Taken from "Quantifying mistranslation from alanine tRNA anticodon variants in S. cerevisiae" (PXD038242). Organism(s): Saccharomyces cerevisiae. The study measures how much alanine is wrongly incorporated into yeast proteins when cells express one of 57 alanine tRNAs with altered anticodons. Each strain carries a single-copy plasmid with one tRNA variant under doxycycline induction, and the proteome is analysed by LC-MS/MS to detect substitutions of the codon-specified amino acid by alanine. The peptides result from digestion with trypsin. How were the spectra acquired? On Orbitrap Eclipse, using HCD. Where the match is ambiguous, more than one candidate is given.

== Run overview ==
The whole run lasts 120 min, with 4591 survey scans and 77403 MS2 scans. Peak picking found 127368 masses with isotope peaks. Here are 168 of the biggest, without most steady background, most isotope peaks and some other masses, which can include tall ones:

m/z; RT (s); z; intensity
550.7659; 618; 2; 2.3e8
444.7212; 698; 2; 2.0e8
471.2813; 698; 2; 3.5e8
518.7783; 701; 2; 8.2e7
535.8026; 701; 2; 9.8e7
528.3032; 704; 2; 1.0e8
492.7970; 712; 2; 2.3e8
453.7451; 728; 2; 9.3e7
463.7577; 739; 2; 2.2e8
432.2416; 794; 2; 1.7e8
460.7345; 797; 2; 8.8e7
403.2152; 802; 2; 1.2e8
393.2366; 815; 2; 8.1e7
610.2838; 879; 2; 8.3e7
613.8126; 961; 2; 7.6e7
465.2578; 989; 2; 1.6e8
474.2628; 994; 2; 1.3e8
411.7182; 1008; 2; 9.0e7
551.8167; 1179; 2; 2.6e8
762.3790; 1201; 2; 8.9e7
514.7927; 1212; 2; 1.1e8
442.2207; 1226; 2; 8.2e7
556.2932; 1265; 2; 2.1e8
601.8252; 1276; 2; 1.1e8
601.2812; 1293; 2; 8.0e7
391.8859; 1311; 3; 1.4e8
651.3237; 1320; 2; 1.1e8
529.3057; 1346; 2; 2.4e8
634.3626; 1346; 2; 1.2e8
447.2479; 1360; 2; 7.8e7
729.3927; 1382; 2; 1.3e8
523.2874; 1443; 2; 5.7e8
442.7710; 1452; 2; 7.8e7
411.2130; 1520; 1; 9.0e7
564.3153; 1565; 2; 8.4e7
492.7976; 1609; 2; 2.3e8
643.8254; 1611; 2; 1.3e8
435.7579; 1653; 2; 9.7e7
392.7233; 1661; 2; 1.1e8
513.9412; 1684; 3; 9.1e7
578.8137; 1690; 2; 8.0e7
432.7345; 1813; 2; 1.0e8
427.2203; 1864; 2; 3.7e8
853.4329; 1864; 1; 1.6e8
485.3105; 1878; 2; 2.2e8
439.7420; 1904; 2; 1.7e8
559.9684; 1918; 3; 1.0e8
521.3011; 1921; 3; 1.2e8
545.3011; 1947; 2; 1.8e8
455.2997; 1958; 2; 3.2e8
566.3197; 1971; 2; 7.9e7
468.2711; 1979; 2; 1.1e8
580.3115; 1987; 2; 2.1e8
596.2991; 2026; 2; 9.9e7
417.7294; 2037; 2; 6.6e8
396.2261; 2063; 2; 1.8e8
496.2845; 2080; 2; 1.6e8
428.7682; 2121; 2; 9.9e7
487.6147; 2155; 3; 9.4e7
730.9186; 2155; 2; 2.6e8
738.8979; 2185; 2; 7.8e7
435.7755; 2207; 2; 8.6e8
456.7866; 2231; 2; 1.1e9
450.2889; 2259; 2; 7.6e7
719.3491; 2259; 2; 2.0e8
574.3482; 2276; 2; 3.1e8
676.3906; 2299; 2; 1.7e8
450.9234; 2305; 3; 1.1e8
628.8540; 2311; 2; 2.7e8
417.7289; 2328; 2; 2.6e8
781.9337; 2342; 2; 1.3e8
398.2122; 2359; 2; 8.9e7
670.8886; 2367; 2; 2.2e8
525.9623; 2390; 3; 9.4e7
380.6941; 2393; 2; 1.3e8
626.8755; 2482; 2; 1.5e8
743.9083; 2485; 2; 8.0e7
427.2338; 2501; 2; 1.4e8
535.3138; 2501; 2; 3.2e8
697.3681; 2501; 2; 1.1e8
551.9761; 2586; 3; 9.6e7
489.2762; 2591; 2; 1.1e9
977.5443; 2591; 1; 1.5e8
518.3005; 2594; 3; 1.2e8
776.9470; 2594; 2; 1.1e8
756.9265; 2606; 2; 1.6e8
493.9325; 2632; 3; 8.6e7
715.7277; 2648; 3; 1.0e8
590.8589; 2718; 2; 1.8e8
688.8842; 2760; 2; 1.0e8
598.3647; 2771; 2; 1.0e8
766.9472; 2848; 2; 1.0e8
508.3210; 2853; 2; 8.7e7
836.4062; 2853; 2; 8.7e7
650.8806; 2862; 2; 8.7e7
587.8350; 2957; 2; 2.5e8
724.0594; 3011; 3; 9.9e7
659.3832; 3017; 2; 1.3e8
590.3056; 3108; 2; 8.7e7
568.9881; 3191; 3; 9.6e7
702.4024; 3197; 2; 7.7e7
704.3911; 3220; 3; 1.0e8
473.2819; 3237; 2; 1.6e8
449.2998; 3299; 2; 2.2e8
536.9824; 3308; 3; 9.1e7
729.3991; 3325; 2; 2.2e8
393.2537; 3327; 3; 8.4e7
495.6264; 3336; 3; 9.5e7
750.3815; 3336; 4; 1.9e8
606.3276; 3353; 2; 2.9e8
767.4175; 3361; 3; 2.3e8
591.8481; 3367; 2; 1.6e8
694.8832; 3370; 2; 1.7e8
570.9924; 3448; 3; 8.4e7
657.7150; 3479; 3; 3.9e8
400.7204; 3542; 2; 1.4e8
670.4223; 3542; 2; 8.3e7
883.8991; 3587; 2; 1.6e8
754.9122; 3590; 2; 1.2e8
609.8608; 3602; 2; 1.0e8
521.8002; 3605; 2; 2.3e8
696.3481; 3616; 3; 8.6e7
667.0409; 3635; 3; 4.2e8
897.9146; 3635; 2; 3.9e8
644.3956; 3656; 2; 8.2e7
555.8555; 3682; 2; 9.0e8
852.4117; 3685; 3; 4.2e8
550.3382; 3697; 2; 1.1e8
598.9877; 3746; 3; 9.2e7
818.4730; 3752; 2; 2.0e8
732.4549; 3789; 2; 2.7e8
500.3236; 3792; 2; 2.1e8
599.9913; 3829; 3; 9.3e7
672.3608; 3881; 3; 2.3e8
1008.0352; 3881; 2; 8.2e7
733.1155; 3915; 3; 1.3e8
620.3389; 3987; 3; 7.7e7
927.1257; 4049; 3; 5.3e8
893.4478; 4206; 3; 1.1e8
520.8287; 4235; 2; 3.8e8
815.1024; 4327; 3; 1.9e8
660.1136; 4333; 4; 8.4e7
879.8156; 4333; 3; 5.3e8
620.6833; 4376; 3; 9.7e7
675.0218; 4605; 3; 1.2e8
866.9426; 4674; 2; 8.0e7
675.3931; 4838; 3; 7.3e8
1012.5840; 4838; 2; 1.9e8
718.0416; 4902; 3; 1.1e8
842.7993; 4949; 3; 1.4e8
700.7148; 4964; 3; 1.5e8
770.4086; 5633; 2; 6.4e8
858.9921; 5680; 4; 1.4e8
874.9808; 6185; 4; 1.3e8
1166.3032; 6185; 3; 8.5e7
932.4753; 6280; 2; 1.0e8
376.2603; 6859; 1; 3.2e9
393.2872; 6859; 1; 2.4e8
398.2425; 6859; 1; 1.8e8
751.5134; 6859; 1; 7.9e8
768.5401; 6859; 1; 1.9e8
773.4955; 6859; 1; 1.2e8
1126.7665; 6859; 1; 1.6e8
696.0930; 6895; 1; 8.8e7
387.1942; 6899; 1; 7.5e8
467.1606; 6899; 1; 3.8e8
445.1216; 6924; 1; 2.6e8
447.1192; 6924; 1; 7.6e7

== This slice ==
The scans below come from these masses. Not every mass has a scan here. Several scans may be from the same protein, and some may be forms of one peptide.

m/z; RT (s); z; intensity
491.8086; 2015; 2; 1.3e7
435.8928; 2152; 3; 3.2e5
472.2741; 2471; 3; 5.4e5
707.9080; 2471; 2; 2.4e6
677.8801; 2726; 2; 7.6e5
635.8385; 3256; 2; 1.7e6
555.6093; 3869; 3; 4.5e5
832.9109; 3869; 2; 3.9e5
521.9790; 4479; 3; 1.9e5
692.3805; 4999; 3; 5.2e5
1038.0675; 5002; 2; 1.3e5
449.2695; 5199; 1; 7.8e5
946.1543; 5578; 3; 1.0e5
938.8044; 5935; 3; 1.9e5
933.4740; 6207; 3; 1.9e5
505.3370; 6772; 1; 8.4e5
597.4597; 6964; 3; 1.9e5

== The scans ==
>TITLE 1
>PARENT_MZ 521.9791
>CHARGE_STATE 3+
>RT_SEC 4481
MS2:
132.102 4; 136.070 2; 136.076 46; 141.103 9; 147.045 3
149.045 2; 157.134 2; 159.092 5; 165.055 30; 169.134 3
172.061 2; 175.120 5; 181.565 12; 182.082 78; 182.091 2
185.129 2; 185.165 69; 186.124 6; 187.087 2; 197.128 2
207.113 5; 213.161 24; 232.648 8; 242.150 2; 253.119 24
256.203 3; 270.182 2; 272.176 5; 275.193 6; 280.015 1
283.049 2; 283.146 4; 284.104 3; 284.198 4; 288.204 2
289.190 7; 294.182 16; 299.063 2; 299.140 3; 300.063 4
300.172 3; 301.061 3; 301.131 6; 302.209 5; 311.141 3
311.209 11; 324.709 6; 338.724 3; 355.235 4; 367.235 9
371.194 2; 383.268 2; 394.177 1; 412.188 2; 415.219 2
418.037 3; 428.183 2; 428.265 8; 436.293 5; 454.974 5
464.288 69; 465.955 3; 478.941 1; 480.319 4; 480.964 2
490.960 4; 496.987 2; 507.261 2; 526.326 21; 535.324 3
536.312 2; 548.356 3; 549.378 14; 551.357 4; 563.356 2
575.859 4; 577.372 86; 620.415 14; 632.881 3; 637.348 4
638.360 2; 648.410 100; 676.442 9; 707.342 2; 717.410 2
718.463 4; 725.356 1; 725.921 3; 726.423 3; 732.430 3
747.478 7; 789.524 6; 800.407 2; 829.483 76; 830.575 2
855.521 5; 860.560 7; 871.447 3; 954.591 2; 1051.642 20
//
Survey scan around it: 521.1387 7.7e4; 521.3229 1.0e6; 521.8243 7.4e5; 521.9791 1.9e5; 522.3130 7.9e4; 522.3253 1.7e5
Best match: IWNVPVHK(ac)FLLR
ID confidence: 90%
Source protein: Sterol O-acyltransferase 1 (ARE1, P25628)
Identified fragments: y8++ (526.326) | y8 (1051.642) | y6++ (428.265) | a2 (272.176) | y6 (855.521) | y1 (175.120) | imm W (159.092) | y9++ (575.859) | y5 (718.463) | y11++ iso1 (726.423) | y10++ (632.881) | b2 (300.172) | y11++ (725.921) | y4 (548.356) | y2 (288.204) | y7 (954.591) | y11-NH3++ (717.410) | b7-NH3++ (415.219)

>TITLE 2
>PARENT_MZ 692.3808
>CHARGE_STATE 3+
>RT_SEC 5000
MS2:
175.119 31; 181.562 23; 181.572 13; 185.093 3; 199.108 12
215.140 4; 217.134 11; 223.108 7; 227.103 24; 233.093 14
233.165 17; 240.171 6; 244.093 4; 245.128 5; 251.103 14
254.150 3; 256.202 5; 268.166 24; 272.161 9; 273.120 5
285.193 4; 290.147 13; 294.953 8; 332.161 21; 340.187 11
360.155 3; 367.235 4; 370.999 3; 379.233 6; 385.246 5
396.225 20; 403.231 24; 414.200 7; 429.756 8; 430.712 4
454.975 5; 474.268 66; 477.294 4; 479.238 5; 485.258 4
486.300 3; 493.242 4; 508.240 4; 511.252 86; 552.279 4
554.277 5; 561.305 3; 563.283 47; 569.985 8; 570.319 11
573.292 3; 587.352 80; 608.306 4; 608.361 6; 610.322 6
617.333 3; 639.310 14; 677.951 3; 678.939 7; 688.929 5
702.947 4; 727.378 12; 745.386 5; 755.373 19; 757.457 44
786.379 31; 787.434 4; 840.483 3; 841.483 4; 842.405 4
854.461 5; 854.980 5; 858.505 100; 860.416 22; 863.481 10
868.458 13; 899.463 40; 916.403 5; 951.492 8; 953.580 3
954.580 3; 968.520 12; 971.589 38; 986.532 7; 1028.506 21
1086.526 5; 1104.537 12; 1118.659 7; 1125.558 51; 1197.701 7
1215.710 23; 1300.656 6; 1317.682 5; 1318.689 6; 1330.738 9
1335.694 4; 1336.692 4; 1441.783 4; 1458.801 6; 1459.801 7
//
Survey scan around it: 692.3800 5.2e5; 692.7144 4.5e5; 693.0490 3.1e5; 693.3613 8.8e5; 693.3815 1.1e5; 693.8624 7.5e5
Best match: YSVPK(ac)QDPFLTK(ac)LALDR
ID confidence: 80%
Lower-ranked matches: anything else (confidence 20%)
Source protein: Phosphatidylinositol 4,5-bisphosphate-binding protein SLM1 (SLM1, P40485), if the peptide is right
Identified fragments: y7 (858.505) | int. PK(ac)QD (511.252) | y5 (587.352) | y4 (474.268) | y6 (757.457) | y8 (971.589) | y1 (175.119) | int. PK(ac) (268.166) | y3 (403.231) | y10 (1215.710) | b7 (860.416) | b3-H2O (332.161) | int. PK(ac)Q (396.225) | int. PK(ac)QDPF (755.373) | b2 (251.103) | b2-H2O (233.093) | y2 (290.147) | b9 (1104.537) | b6-H2O (727.378) | int. PF-CO (217.134) | y14++ (863.481) | int. TK(ac) (272.161) | y11 (1330.738) | y7++ (429.756) | y10-H2O (1197.701) | y9 (1118.659) | a2 (223.108) | int. K(ac)QD (414.200) | y12 iso1 (1459.801) | int. PK(ac)-CO (240.171) | y12 (1458.801) | y6++ (379.233) | b11-H2O (1300.656) | y10++ (608.361) | b9-H2O (1086.526) | y2-NH3 (273.120) | int. PF (245.128) | int. LTK(ac) (385.246) | b8++ (479.238) | b6 (745.386) | int. VPK(ac) (367.235) | int. PK(ac)QDP (608.306) | b7++ (430.712) | y7-NH3 (841.483) | int. LT (215.140) | y8-H2O++ (477.294) | b7-H2O (842.405) | int. QD (244.093) | y12-NH3 (1441.783) | int. DPF (360.155) | y8-H2O iso1 (954.580) | y8++ (486.300) | b5 (617.333) | int. TK(ac)-H2O (254.150) | y8-H2O (953.580)

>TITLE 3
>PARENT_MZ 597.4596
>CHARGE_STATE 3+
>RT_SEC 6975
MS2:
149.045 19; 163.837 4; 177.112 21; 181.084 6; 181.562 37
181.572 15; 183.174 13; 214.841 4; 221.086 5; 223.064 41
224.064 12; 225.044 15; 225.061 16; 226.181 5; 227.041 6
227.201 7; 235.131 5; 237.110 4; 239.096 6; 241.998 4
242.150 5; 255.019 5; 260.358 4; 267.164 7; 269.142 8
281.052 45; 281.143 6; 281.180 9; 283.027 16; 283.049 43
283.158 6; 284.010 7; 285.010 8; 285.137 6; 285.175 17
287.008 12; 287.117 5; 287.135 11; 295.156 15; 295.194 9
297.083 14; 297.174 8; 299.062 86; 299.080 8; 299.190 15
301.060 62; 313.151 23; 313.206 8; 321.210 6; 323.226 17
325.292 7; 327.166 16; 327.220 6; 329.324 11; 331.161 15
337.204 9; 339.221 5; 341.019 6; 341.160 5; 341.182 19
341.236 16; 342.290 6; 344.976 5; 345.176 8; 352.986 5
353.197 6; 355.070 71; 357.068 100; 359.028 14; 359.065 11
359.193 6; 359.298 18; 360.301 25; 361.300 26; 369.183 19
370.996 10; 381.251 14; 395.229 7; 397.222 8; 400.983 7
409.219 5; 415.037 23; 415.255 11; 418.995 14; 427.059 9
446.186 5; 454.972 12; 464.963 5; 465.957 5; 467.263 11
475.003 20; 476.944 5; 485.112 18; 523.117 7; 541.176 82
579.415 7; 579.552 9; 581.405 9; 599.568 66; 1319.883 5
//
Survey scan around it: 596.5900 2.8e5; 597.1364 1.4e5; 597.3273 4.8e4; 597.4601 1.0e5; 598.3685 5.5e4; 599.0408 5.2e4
Best match: no peptide assigned

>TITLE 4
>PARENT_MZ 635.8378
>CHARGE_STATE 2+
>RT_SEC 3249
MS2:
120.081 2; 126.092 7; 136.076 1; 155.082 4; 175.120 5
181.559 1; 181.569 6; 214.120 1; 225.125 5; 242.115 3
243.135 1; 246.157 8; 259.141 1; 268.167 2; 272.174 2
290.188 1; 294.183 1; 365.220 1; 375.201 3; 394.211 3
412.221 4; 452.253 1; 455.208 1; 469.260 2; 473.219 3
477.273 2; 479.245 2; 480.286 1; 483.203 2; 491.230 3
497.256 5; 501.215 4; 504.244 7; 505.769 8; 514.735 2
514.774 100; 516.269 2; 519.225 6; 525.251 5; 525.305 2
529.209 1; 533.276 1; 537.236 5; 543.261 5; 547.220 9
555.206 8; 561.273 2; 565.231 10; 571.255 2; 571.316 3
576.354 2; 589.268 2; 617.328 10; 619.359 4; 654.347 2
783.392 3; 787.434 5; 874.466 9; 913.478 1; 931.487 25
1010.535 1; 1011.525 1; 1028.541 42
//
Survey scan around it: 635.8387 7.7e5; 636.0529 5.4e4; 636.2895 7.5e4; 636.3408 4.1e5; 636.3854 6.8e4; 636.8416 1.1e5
Best match: (ac)-SLPGSK(ac)LEEAR
ID confidence: 99%
Source protein: 26S proteasome regulatory subunit RPN6 (RPN6, Q12377)
Identified fragments: y9++ (514.774) | y9 (1028.541) | y8 (931.487) | y5 (617.328) | y7 (874.466) | y9-H2O++ (505.769) | y2 (246.157) | y4 (504.244) | imm K(ac)-NH3 (126.092) | b2-H2O (225.125) | y6 (787.434) | y1 (175.120) | int. PGSK(ac) (412.221) | int. PG (155.082) | y10++ (571.316) | y3 (375.201) | int. PGS (242.115) | int. PGSK(ac)L (525.305) | b6 (654.347) | int. LPG (268.167) | y9-H2O (1010.535) | b2 (243.135) | y8-H2O (913.478)

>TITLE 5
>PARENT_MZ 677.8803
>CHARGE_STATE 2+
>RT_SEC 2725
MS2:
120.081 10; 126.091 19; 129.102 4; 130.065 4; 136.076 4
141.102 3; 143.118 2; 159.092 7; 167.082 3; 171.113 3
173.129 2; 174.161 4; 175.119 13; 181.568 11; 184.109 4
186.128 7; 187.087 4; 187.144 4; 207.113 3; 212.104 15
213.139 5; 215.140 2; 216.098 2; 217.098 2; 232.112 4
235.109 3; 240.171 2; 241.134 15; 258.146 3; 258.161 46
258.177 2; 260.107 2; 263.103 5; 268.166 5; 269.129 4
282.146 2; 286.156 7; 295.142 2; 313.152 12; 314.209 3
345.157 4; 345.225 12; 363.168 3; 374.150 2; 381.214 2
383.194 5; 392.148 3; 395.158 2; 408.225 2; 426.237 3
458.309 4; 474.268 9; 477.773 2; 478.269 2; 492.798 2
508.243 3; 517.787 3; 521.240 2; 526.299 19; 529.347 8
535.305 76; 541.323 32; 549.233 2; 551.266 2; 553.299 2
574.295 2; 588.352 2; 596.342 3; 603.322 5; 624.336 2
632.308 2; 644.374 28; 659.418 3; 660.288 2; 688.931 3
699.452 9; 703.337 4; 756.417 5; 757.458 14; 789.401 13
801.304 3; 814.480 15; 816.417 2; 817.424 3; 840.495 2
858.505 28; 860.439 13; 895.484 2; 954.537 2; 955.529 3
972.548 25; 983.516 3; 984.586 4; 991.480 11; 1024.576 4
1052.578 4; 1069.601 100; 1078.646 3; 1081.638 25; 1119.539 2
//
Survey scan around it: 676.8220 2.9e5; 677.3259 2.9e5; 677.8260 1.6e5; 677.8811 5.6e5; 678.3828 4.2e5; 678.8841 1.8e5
Best match: unknown

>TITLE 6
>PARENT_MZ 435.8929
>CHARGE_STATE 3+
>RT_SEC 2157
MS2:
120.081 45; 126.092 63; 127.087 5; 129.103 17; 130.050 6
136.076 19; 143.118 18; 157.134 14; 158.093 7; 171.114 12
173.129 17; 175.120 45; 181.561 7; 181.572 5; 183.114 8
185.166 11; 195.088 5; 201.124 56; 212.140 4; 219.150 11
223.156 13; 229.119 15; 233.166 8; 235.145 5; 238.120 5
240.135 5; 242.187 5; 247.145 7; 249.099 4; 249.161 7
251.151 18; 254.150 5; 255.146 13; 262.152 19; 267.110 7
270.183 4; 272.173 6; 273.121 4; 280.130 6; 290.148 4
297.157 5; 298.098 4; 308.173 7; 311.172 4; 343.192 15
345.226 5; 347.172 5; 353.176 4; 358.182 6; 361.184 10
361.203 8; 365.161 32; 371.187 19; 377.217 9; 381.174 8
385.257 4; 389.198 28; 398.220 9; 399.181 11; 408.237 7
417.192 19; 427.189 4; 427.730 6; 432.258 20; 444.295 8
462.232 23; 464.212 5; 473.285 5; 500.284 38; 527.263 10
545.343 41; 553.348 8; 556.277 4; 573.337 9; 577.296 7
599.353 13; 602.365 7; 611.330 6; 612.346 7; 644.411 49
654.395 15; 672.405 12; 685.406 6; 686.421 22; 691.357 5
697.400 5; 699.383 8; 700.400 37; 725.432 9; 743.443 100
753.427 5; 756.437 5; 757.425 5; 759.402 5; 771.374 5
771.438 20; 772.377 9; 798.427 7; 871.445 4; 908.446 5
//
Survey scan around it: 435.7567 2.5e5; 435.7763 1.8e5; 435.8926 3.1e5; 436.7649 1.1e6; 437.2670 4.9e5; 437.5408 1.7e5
Best match: FLHEFK(ac)TADR
ID confidence: 85%
Lower-ranked matches: anything else (confidence 15%)
Source protein: Phosphatidylinositol 4,5-bisphosphate-binding protein SLM1 (SLM1, P40485)
Identified fragments: imm K(ac)-NH3 (126.092) | y1 (175.120) | imm F (120.081) | y4 (462.232) | imm K(ac) (143.118) | y3 (361.184) | b4 (527.263) | b3 (398.220) | a2 (233.166) | y1-NH3 (158.093) | y7 (908.446) | y2 (290.148) | y2-NH3 (273.121)

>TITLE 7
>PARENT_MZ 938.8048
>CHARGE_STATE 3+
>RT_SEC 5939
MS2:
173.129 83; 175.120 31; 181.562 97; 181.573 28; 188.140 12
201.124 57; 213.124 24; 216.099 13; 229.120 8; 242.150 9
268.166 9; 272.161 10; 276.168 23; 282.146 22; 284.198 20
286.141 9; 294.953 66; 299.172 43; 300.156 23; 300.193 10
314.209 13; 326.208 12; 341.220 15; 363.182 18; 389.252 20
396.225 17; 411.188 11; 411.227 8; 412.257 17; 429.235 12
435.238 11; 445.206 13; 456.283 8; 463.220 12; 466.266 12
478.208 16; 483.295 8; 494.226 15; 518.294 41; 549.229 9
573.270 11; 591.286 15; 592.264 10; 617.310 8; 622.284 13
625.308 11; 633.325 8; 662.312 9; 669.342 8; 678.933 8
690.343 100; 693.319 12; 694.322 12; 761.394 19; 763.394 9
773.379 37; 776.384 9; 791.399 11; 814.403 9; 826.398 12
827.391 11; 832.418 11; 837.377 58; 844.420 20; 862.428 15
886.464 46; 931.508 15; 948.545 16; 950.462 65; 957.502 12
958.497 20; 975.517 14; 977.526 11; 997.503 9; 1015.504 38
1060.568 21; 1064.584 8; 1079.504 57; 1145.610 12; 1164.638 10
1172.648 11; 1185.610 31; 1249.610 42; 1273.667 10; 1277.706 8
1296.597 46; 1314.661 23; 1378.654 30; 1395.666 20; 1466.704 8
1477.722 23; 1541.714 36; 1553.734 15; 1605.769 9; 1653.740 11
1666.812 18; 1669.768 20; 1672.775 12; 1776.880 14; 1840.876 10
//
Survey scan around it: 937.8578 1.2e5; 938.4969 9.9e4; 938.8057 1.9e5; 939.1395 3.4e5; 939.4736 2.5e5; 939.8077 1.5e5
Best match: SLLDFNTALK(ac)QYEK(ac)ELM(ox)GDELTR
ID confidence: 90%
Source protein: 26S proteasome regulatory subunit RPN6 (RPN6, Q12377)
Identified fragments: b6 (690.343) | a2 (173.129) | y8 (950.462) | y7 (837.377) | b2 (201.124) | y9 (1079.504) | y8-CH4SO (886.464) | int. K(ac)Q (299.172) | y10 (1249.610) | y4 (518.294) | y9-CH4SO (1015.504) | b7-H2O (773.379) | y12 (1541.714) | y10-CH4SO (1185.610) | y1 (175.120) | y11 (1378.654) | y11-CH4SO (1314.661) | int. EK(ac) (300.156) | y2 (276.168) | y12-CH4SO (1477.722) | int. EK(ac)-H2O (282.146) | int. LK(ac) (284.198) | y13 (1669.768) | b9-NH3 (958.497) | y3 (389.252) | b8-H2O (844.420) | int. LK(ac)Q (412.257) | b8 (862.428) | b9 (975.517) | int. YEK(ac)-H2O (445.206) | b3 (314.209) | int. NT (216.099) | b4 (429.235) | b10 (1145.610) | y13-H2O++ (826.398) | int. YEK(ac) (463.220) | b9-H2O (957.502) | y10++ (625.308) | b7 (791.399) | int. YEK(ac)E (592.264) | b11 (1273.667) | int. EK(ac)-CO (272.161) | y13-CH4SO (1605.769) | int. ALK(ac)Q (483.295) | int. TALK(ac) (456.283) | int. LD (229.120) | y5 (633.325) | b4-H2O (411.227)

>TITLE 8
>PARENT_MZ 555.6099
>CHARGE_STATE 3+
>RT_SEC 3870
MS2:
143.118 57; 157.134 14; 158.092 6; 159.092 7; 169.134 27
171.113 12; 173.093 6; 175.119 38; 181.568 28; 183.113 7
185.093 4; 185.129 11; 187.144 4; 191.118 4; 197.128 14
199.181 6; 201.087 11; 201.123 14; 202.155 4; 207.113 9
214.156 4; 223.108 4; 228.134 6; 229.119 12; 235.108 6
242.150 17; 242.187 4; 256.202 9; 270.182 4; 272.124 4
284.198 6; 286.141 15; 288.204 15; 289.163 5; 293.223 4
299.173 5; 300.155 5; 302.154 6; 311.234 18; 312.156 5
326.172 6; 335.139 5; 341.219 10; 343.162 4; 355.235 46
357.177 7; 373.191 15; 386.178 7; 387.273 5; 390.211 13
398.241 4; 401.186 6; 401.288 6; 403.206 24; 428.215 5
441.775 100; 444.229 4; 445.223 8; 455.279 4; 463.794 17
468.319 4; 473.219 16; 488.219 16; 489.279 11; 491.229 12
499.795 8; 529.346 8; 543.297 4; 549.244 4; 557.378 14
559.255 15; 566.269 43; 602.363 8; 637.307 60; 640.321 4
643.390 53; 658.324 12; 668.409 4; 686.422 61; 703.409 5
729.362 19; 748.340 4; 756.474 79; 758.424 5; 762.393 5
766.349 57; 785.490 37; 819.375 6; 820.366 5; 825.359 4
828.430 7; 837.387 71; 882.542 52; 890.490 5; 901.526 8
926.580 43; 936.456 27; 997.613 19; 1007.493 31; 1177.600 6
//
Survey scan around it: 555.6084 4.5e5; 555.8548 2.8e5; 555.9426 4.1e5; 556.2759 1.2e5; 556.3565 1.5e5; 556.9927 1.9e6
Best match: GIDAMK(ac)AVAEAYNNR
ID confidence: 99%
Source protein: 26S proteasome regulatory subunit RPN6 (RPN6, Q12377)
Identified fragments: y7 (837.387) | y5 (637.307) | y6 (766.349) | a2 (143.118) | y4 (566.269) | y1 (175.119) | y9 (1007.493) | y8 (936.456) | y3 (403.206) | b7 (729.362) | int. AVA (242.150) | b5 (488.219) | int. AMK(ac) (373.191) | b3 (286.141) | b6 (658.324) | b2 (171.113) | int. K(ac)AV (341.219) | y3-NH3 (386.178) | b8 (828.430) | b4 (357.177) | y7-H2O (819.375) | y1-NH3 (158.092) | y10 (1177.600) | y2 (289.163) | y7-NH3 (820.366) | int. IDA (300.155) | int. AMK(ac)A (444.229) | y4-NH3 (549.244) | int. AEA (272.124) | y6-H2O (748.340)

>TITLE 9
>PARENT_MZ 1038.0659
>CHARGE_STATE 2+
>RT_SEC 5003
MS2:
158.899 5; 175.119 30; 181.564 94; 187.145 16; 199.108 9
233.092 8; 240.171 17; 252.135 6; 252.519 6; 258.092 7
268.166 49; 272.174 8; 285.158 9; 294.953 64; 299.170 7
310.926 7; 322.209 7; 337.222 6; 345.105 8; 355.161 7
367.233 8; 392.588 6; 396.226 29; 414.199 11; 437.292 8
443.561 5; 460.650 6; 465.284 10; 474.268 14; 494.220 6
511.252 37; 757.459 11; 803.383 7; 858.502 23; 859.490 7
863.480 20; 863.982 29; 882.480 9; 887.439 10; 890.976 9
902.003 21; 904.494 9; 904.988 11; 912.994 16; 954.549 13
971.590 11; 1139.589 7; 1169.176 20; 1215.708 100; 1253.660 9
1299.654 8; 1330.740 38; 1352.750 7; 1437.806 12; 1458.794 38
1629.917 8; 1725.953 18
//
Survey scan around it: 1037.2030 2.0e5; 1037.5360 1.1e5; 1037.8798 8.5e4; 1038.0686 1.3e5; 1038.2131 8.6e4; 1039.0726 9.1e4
Best match: YSVPK(ac)QDPFLTK(ac)LALDR
ID confidence: 90%
Source protein: Phosphatidylinositol 4,5-bisphosphate-binding protein SLM1 (SLM1, P40485)
Identified fragments: y10 (1215.708) | y12 (1458.794) | y11 (1330.740) | int. PK(ac)QD (511.252) | y1 (175.119) | y14++ iso1 (863.982) | int. PK(ac)Q (396.226) | y7 (858.502) | y14++ (863.480) | y14 (1725.953) | y4 (474.268) | int. K(ac)QD (414.199) | y6 (757.459) | y15-NH3++ iso1 (904.988) | y8 (971.590) | y15-NH3++ (904.494) | b2-H2O (233.092) | int. VPK(ac) (367.233)

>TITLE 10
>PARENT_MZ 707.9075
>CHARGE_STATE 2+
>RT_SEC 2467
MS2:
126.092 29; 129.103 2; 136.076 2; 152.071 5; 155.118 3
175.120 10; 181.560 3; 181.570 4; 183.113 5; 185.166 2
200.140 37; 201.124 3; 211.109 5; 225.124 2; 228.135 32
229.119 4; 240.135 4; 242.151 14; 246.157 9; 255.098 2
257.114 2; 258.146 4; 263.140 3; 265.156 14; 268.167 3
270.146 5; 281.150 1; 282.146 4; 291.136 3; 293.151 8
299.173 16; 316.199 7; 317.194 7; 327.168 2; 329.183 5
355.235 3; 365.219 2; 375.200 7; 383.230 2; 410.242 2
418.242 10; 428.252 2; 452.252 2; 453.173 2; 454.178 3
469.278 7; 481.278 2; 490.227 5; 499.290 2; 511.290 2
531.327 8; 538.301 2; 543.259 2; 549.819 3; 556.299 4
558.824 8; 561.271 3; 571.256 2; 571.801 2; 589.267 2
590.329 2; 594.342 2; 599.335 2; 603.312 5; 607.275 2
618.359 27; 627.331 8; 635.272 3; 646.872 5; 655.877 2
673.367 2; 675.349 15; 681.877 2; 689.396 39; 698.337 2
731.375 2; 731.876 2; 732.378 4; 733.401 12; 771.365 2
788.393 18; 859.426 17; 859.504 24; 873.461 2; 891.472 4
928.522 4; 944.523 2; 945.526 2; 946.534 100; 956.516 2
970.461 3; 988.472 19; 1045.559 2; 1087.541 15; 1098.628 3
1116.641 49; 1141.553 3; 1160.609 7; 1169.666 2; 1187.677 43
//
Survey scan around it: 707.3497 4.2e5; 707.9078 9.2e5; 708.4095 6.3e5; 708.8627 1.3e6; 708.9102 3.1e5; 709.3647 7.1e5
Best match: NLAK(ac)SK(ac)ASLTAAR
ID confidence: 90%
Source protein: 26S proteasome regulatory subunit RPN6 (RPN6, Q12377)
Identified fragments: y9 (946.534) | y10 (1116.641) | y11 (1187.677) | y7 (689.396) | a2 (200.140) | b2 (228.135) | imm K(ac)-NH3 (126.092) | y6 (618.359) | y8 (859.504) | b3 (299.173) | int. AK(ac) (242.151) | y4 (418.242) | y1 (175.120) | y2 (246.157) | y10++ (558.824) | y5 (531.327) | b4 (469.278) | y3 (317.194) | int. SL-H2O (183.113) | b2-NH3 (211.109) | int. AK(ac)S (329.183) | y9-H2O (928.522) | int. K(ac)S (258.146) | int. K(ac)S-H2O (240.135) | b3-NH3 (282.146) | int. SL (201.124) | int. LAK(ac) (355.235) | b10 (1098.628) | int. K(ac)SK(ac)-H2O (410.242) | b9++ (499.290) | b11 (1169.666) | b4-NH3 (452.252) | y11++ (594.342) | int. K(ac)SK(ac) (428.252) | b5-H2O (538.301)

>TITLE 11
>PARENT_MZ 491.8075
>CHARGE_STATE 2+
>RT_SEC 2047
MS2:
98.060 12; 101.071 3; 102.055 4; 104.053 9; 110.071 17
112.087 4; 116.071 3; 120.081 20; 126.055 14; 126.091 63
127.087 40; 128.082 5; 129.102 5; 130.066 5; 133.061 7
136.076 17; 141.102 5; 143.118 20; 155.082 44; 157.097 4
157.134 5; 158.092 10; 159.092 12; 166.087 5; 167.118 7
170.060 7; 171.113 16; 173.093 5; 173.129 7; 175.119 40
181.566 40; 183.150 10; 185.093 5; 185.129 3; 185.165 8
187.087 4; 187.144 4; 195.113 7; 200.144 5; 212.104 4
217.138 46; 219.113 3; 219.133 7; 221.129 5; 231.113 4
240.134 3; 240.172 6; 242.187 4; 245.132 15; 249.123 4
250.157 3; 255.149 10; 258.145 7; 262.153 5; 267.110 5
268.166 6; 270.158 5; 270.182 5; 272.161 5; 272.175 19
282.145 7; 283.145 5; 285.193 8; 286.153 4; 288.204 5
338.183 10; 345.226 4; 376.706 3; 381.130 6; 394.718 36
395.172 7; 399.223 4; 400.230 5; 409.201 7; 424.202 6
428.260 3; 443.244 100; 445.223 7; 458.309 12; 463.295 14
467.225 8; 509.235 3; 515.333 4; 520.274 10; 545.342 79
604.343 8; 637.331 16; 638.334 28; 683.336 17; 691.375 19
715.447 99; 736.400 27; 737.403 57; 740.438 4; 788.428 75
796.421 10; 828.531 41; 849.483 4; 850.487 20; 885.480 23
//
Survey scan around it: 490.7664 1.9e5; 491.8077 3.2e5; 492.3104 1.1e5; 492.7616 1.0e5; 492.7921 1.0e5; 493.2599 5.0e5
Best match: not identified

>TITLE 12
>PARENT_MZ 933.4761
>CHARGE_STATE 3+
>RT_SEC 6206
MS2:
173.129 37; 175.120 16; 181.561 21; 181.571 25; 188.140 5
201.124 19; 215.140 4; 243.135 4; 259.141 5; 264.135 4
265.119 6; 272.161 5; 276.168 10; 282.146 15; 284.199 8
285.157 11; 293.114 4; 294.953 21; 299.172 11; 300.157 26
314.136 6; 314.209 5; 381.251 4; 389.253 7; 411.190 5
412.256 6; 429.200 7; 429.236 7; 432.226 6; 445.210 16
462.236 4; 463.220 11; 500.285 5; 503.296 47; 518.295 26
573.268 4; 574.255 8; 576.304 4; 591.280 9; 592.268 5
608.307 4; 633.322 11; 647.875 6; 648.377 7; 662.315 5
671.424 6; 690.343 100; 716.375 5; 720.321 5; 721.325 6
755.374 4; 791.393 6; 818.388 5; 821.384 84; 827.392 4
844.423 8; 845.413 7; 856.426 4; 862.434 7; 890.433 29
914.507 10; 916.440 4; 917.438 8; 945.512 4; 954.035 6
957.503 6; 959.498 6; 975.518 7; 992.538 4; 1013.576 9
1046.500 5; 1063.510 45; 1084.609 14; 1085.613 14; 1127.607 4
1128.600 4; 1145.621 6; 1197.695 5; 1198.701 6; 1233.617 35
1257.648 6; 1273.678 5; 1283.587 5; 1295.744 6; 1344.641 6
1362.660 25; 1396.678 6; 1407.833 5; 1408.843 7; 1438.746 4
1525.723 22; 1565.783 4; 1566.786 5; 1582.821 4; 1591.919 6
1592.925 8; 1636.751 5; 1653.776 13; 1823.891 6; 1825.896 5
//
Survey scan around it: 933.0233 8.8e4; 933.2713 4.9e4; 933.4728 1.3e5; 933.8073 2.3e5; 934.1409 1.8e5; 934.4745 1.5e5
Compared with scan 7, the neutral mass is about 15.99 Da lighter. The peaks in common include that scan's b9, b10, b11, y1, y2, y3, y4 and y5. Moved by the same mass: that scan's y7 to 821.384, y9 to 1063.510, y10 to 1233.617, y11 to 1362.660, y12 to 1525.723.
Best match: SLLDFNTALK(ac)QYEK(ac)ELMGDELTR
ID confidence: 90%
Source protein: 26S proteasome regulatory subunit RPN6 (RPN6, Q12377)
Identified fragments: b6 (690.343) | y7 (821.384) | y9 (1063.510) | a2 (173.129) | y10 (1233.617) | y4 (518.295) | int. EK(ac) (300.157) | y11 (1362.660) | y12 (1525.723) | b2 (201.124) | int. YEK(ac)-H2O (445.210) | y1 (175.120) | int. EK(ac)-H2O (282.146) | y13 (1653.776) | y5 (633.322) | int. YEK(ac) (463.220) | int. K(ac)Q (299.172) | y2 (276.168) | int. K(ac)QYE (591.280) | b8-H2O (844.423) | y8-NH3 (917.438) | int. LK(ac) (284.199) | b8-NH3 (845.413) | b9 (975.518) | b8 (862.434) | y3 (389.253) | b4 (429.236) | int. EK(ac)E (429.200) | y14 (1823.891) | int. LK(ac)Q (412.256) | b9-H2O (957.503) | int. YE-CO (265.119) | b10 (1145.621) | y11-H2O (1344.641) | b7 (791.393) | b11 (1273.678) | y7++ (411.190) | b3 (314.209) | int. EK(ac)-CO (272.161) | y13-NH3 (1636.751) | y13-H2O++ (818.388) | b13 iso1 (1566.786) | y4-H2O (500.285) | y2-NH3 (259.141) | y13++ (827.392) | int. K(ac)QY (462.236) | b5 (576.304) | b10-NH3 (1128.600) | int. YE (293.114) | y10-H2O++ (608.307) | b10-H2O (1127.607) | int. LT (215.140) | b13 (1565.783) | int. EL (243.135)

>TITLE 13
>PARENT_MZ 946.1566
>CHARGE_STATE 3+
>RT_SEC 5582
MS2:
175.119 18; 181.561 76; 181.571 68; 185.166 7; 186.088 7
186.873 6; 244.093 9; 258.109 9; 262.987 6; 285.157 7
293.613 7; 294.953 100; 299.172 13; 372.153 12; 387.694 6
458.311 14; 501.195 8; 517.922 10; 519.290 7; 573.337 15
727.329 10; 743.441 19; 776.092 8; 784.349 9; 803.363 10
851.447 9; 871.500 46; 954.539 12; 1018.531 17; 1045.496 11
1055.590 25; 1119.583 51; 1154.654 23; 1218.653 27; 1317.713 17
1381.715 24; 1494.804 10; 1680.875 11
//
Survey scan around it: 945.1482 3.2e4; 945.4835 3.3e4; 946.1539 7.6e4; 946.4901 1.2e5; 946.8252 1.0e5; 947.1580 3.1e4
Best match: NEQETSILELGQLYVTM(ox)GAK(ac)DK(ac)LR
ID confidence: 90%
Source protein: 26S proteasome regulatory subunit RPN6 (RPN6, Q12377)
Identified fragments: y9 (1119.583) | y7 (871.500) | y10 (1218.653) | y9-CH4SO (1055.590) | y11 (1381.715) | y10-CH4SO (1154.654) | y5 (743.441) | y1 (175.119) | y11-CH4SO (1317.713) | y8 (1018.531) | y4 (573.337) | y3 (458.311) | int. LGQ (299.172) | y8-CH4SO (954.539) | b3 (372.153) | y12 (1494.804) | b2 (244.093) | b7-H2O (784.349) | b4 (501.195)

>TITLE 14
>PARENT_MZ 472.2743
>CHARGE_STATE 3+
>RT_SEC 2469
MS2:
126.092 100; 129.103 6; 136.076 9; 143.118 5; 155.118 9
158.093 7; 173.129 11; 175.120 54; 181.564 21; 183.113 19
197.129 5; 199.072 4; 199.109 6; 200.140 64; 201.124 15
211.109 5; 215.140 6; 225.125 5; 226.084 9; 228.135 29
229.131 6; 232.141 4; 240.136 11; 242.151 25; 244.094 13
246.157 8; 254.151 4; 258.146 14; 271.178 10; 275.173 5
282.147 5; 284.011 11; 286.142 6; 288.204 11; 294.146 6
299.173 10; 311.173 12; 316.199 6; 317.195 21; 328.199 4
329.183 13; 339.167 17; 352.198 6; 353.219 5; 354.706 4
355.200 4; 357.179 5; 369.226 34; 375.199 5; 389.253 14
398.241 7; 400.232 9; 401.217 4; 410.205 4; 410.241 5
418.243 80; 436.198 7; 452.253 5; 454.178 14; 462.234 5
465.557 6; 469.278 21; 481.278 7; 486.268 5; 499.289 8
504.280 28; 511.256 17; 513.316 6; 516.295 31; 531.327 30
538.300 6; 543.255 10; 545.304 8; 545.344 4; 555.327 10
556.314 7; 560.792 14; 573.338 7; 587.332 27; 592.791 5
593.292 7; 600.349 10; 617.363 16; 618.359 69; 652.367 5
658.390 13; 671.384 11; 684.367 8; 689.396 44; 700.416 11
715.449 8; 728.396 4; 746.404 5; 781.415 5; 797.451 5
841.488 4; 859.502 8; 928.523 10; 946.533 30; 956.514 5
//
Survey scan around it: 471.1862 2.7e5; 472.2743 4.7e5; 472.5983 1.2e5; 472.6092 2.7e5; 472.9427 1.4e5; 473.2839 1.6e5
Same neutral mass as scan 10, at another charge and at about the same time. Shared peaks include that scan's y2, y3, y4, y5, y6, y7, y8 and y9.
Best match: NLAK(ac)SK(ac)ASLTAAR
ID confidence: 90%
Source protein: 26S proteasome regulatory subunit RPN6 (RPN6, Q12377)
Identified fragments: imm K(ac)-NH3 (126.092) | y4 (418.243) | y6 (618.359) | a2 (200.140) | y1 (175.120) | y7 (689.396) | y5 (531.327) | y9 (946.533) | b2 (228.135) | int. AK(ac) (242.151) | b4 (469.278) | y3 (317.195) | int. SL-H2O (183.113) | int. SL (201.124) | int. K(ac)S (258.146) | int. AK(ac)S (329.183) | int. AK(ac)S-H2O (311.173) | y7-H2O (671.384) | int. SL-CO (173.129) | int. K(ac)S-H2O (240.136) | y6-H2O (600.349) | b3 (299.173) | y9-H2O (928.523) | a3 (271.178) | y4-H2O (400.232) | y2 (246.157) | y8 (859.502) | b9++ (499.289) | y1-NH3 (158.093) | b5 (556.314) | b5-H2O (538.300) | y2-NH3 (229.131) | int. LT (215.140) | y5-H2O (513.316) | imm K(ac) (143.118) | b2-NH3 (211.109) | b3-NH3 (282.147) | b7 (797.451) | int. LT-H2O (197.129) | b4-NH3 (452.253) | b6-NH3++ (355.200) | y8-H2O (841.488) | y4-NH3 (401.217) | b6-H2O++ (354.706)

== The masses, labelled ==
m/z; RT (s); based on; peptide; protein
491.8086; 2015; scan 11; no label; -
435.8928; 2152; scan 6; FLHEFK(ac)TADR; SLM1
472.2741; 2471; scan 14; NLAK(ac)SK(ac)ASLTAAR; RPN6
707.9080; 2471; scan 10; NLAK(ac)SK(ac)ASLTAAR; RPN6
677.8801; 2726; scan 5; no label; -
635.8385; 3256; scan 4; (ac)-SLPGSK(ac)LEEAR; RPN6
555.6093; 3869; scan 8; GIDAMK(ac)AVAEAYNNR; RPN6
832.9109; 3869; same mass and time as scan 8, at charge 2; GIDAMK(ac)AVAEAYNNR; RPN6
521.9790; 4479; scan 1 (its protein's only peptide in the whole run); IWNVPVHK(ac)FLLR; ARE1 (rests on one peptide)
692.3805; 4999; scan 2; YSVPK(ac)QDPFLTK(ac)LALDR (uncertain); SLM1, if the peptide is right
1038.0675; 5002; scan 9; YSVPK(ac)QDPFLTK(ac)LALDR; SLM1
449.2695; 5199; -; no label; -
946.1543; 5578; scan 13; NEQETSILELGQLYVTM(ox)GAK(ac)DK(ac)LR; RPN6
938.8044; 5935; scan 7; SLLDFNTALK(ac)QYEK(ac)ELM(ox)GDELTR; RPN6
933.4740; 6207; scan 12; SLLDFNTALK(ac)QYEK(ac)ELMGDELTR; RPN6
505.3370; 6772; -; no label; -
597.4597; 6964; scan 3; no label; -

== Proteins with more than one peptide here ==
- Scans 4, 7, 8, 10, 12, 13 and 14: 5 peptides of 26S proteasome regulatory subunit RPN6 (RPN6, Q12377). These scans cover residues 2-12, 52-75, 190-202 and 295-332 of its 434 residues.
- Scans 6 and 9: 2 peptides of Phosphatidylinositol 4,5-bisphosphate-binding protein SLM1 (SLM1, P40485). These scans cover residues 345-361 and 496-505 of its 686 residues. Scan 2 may belong here too.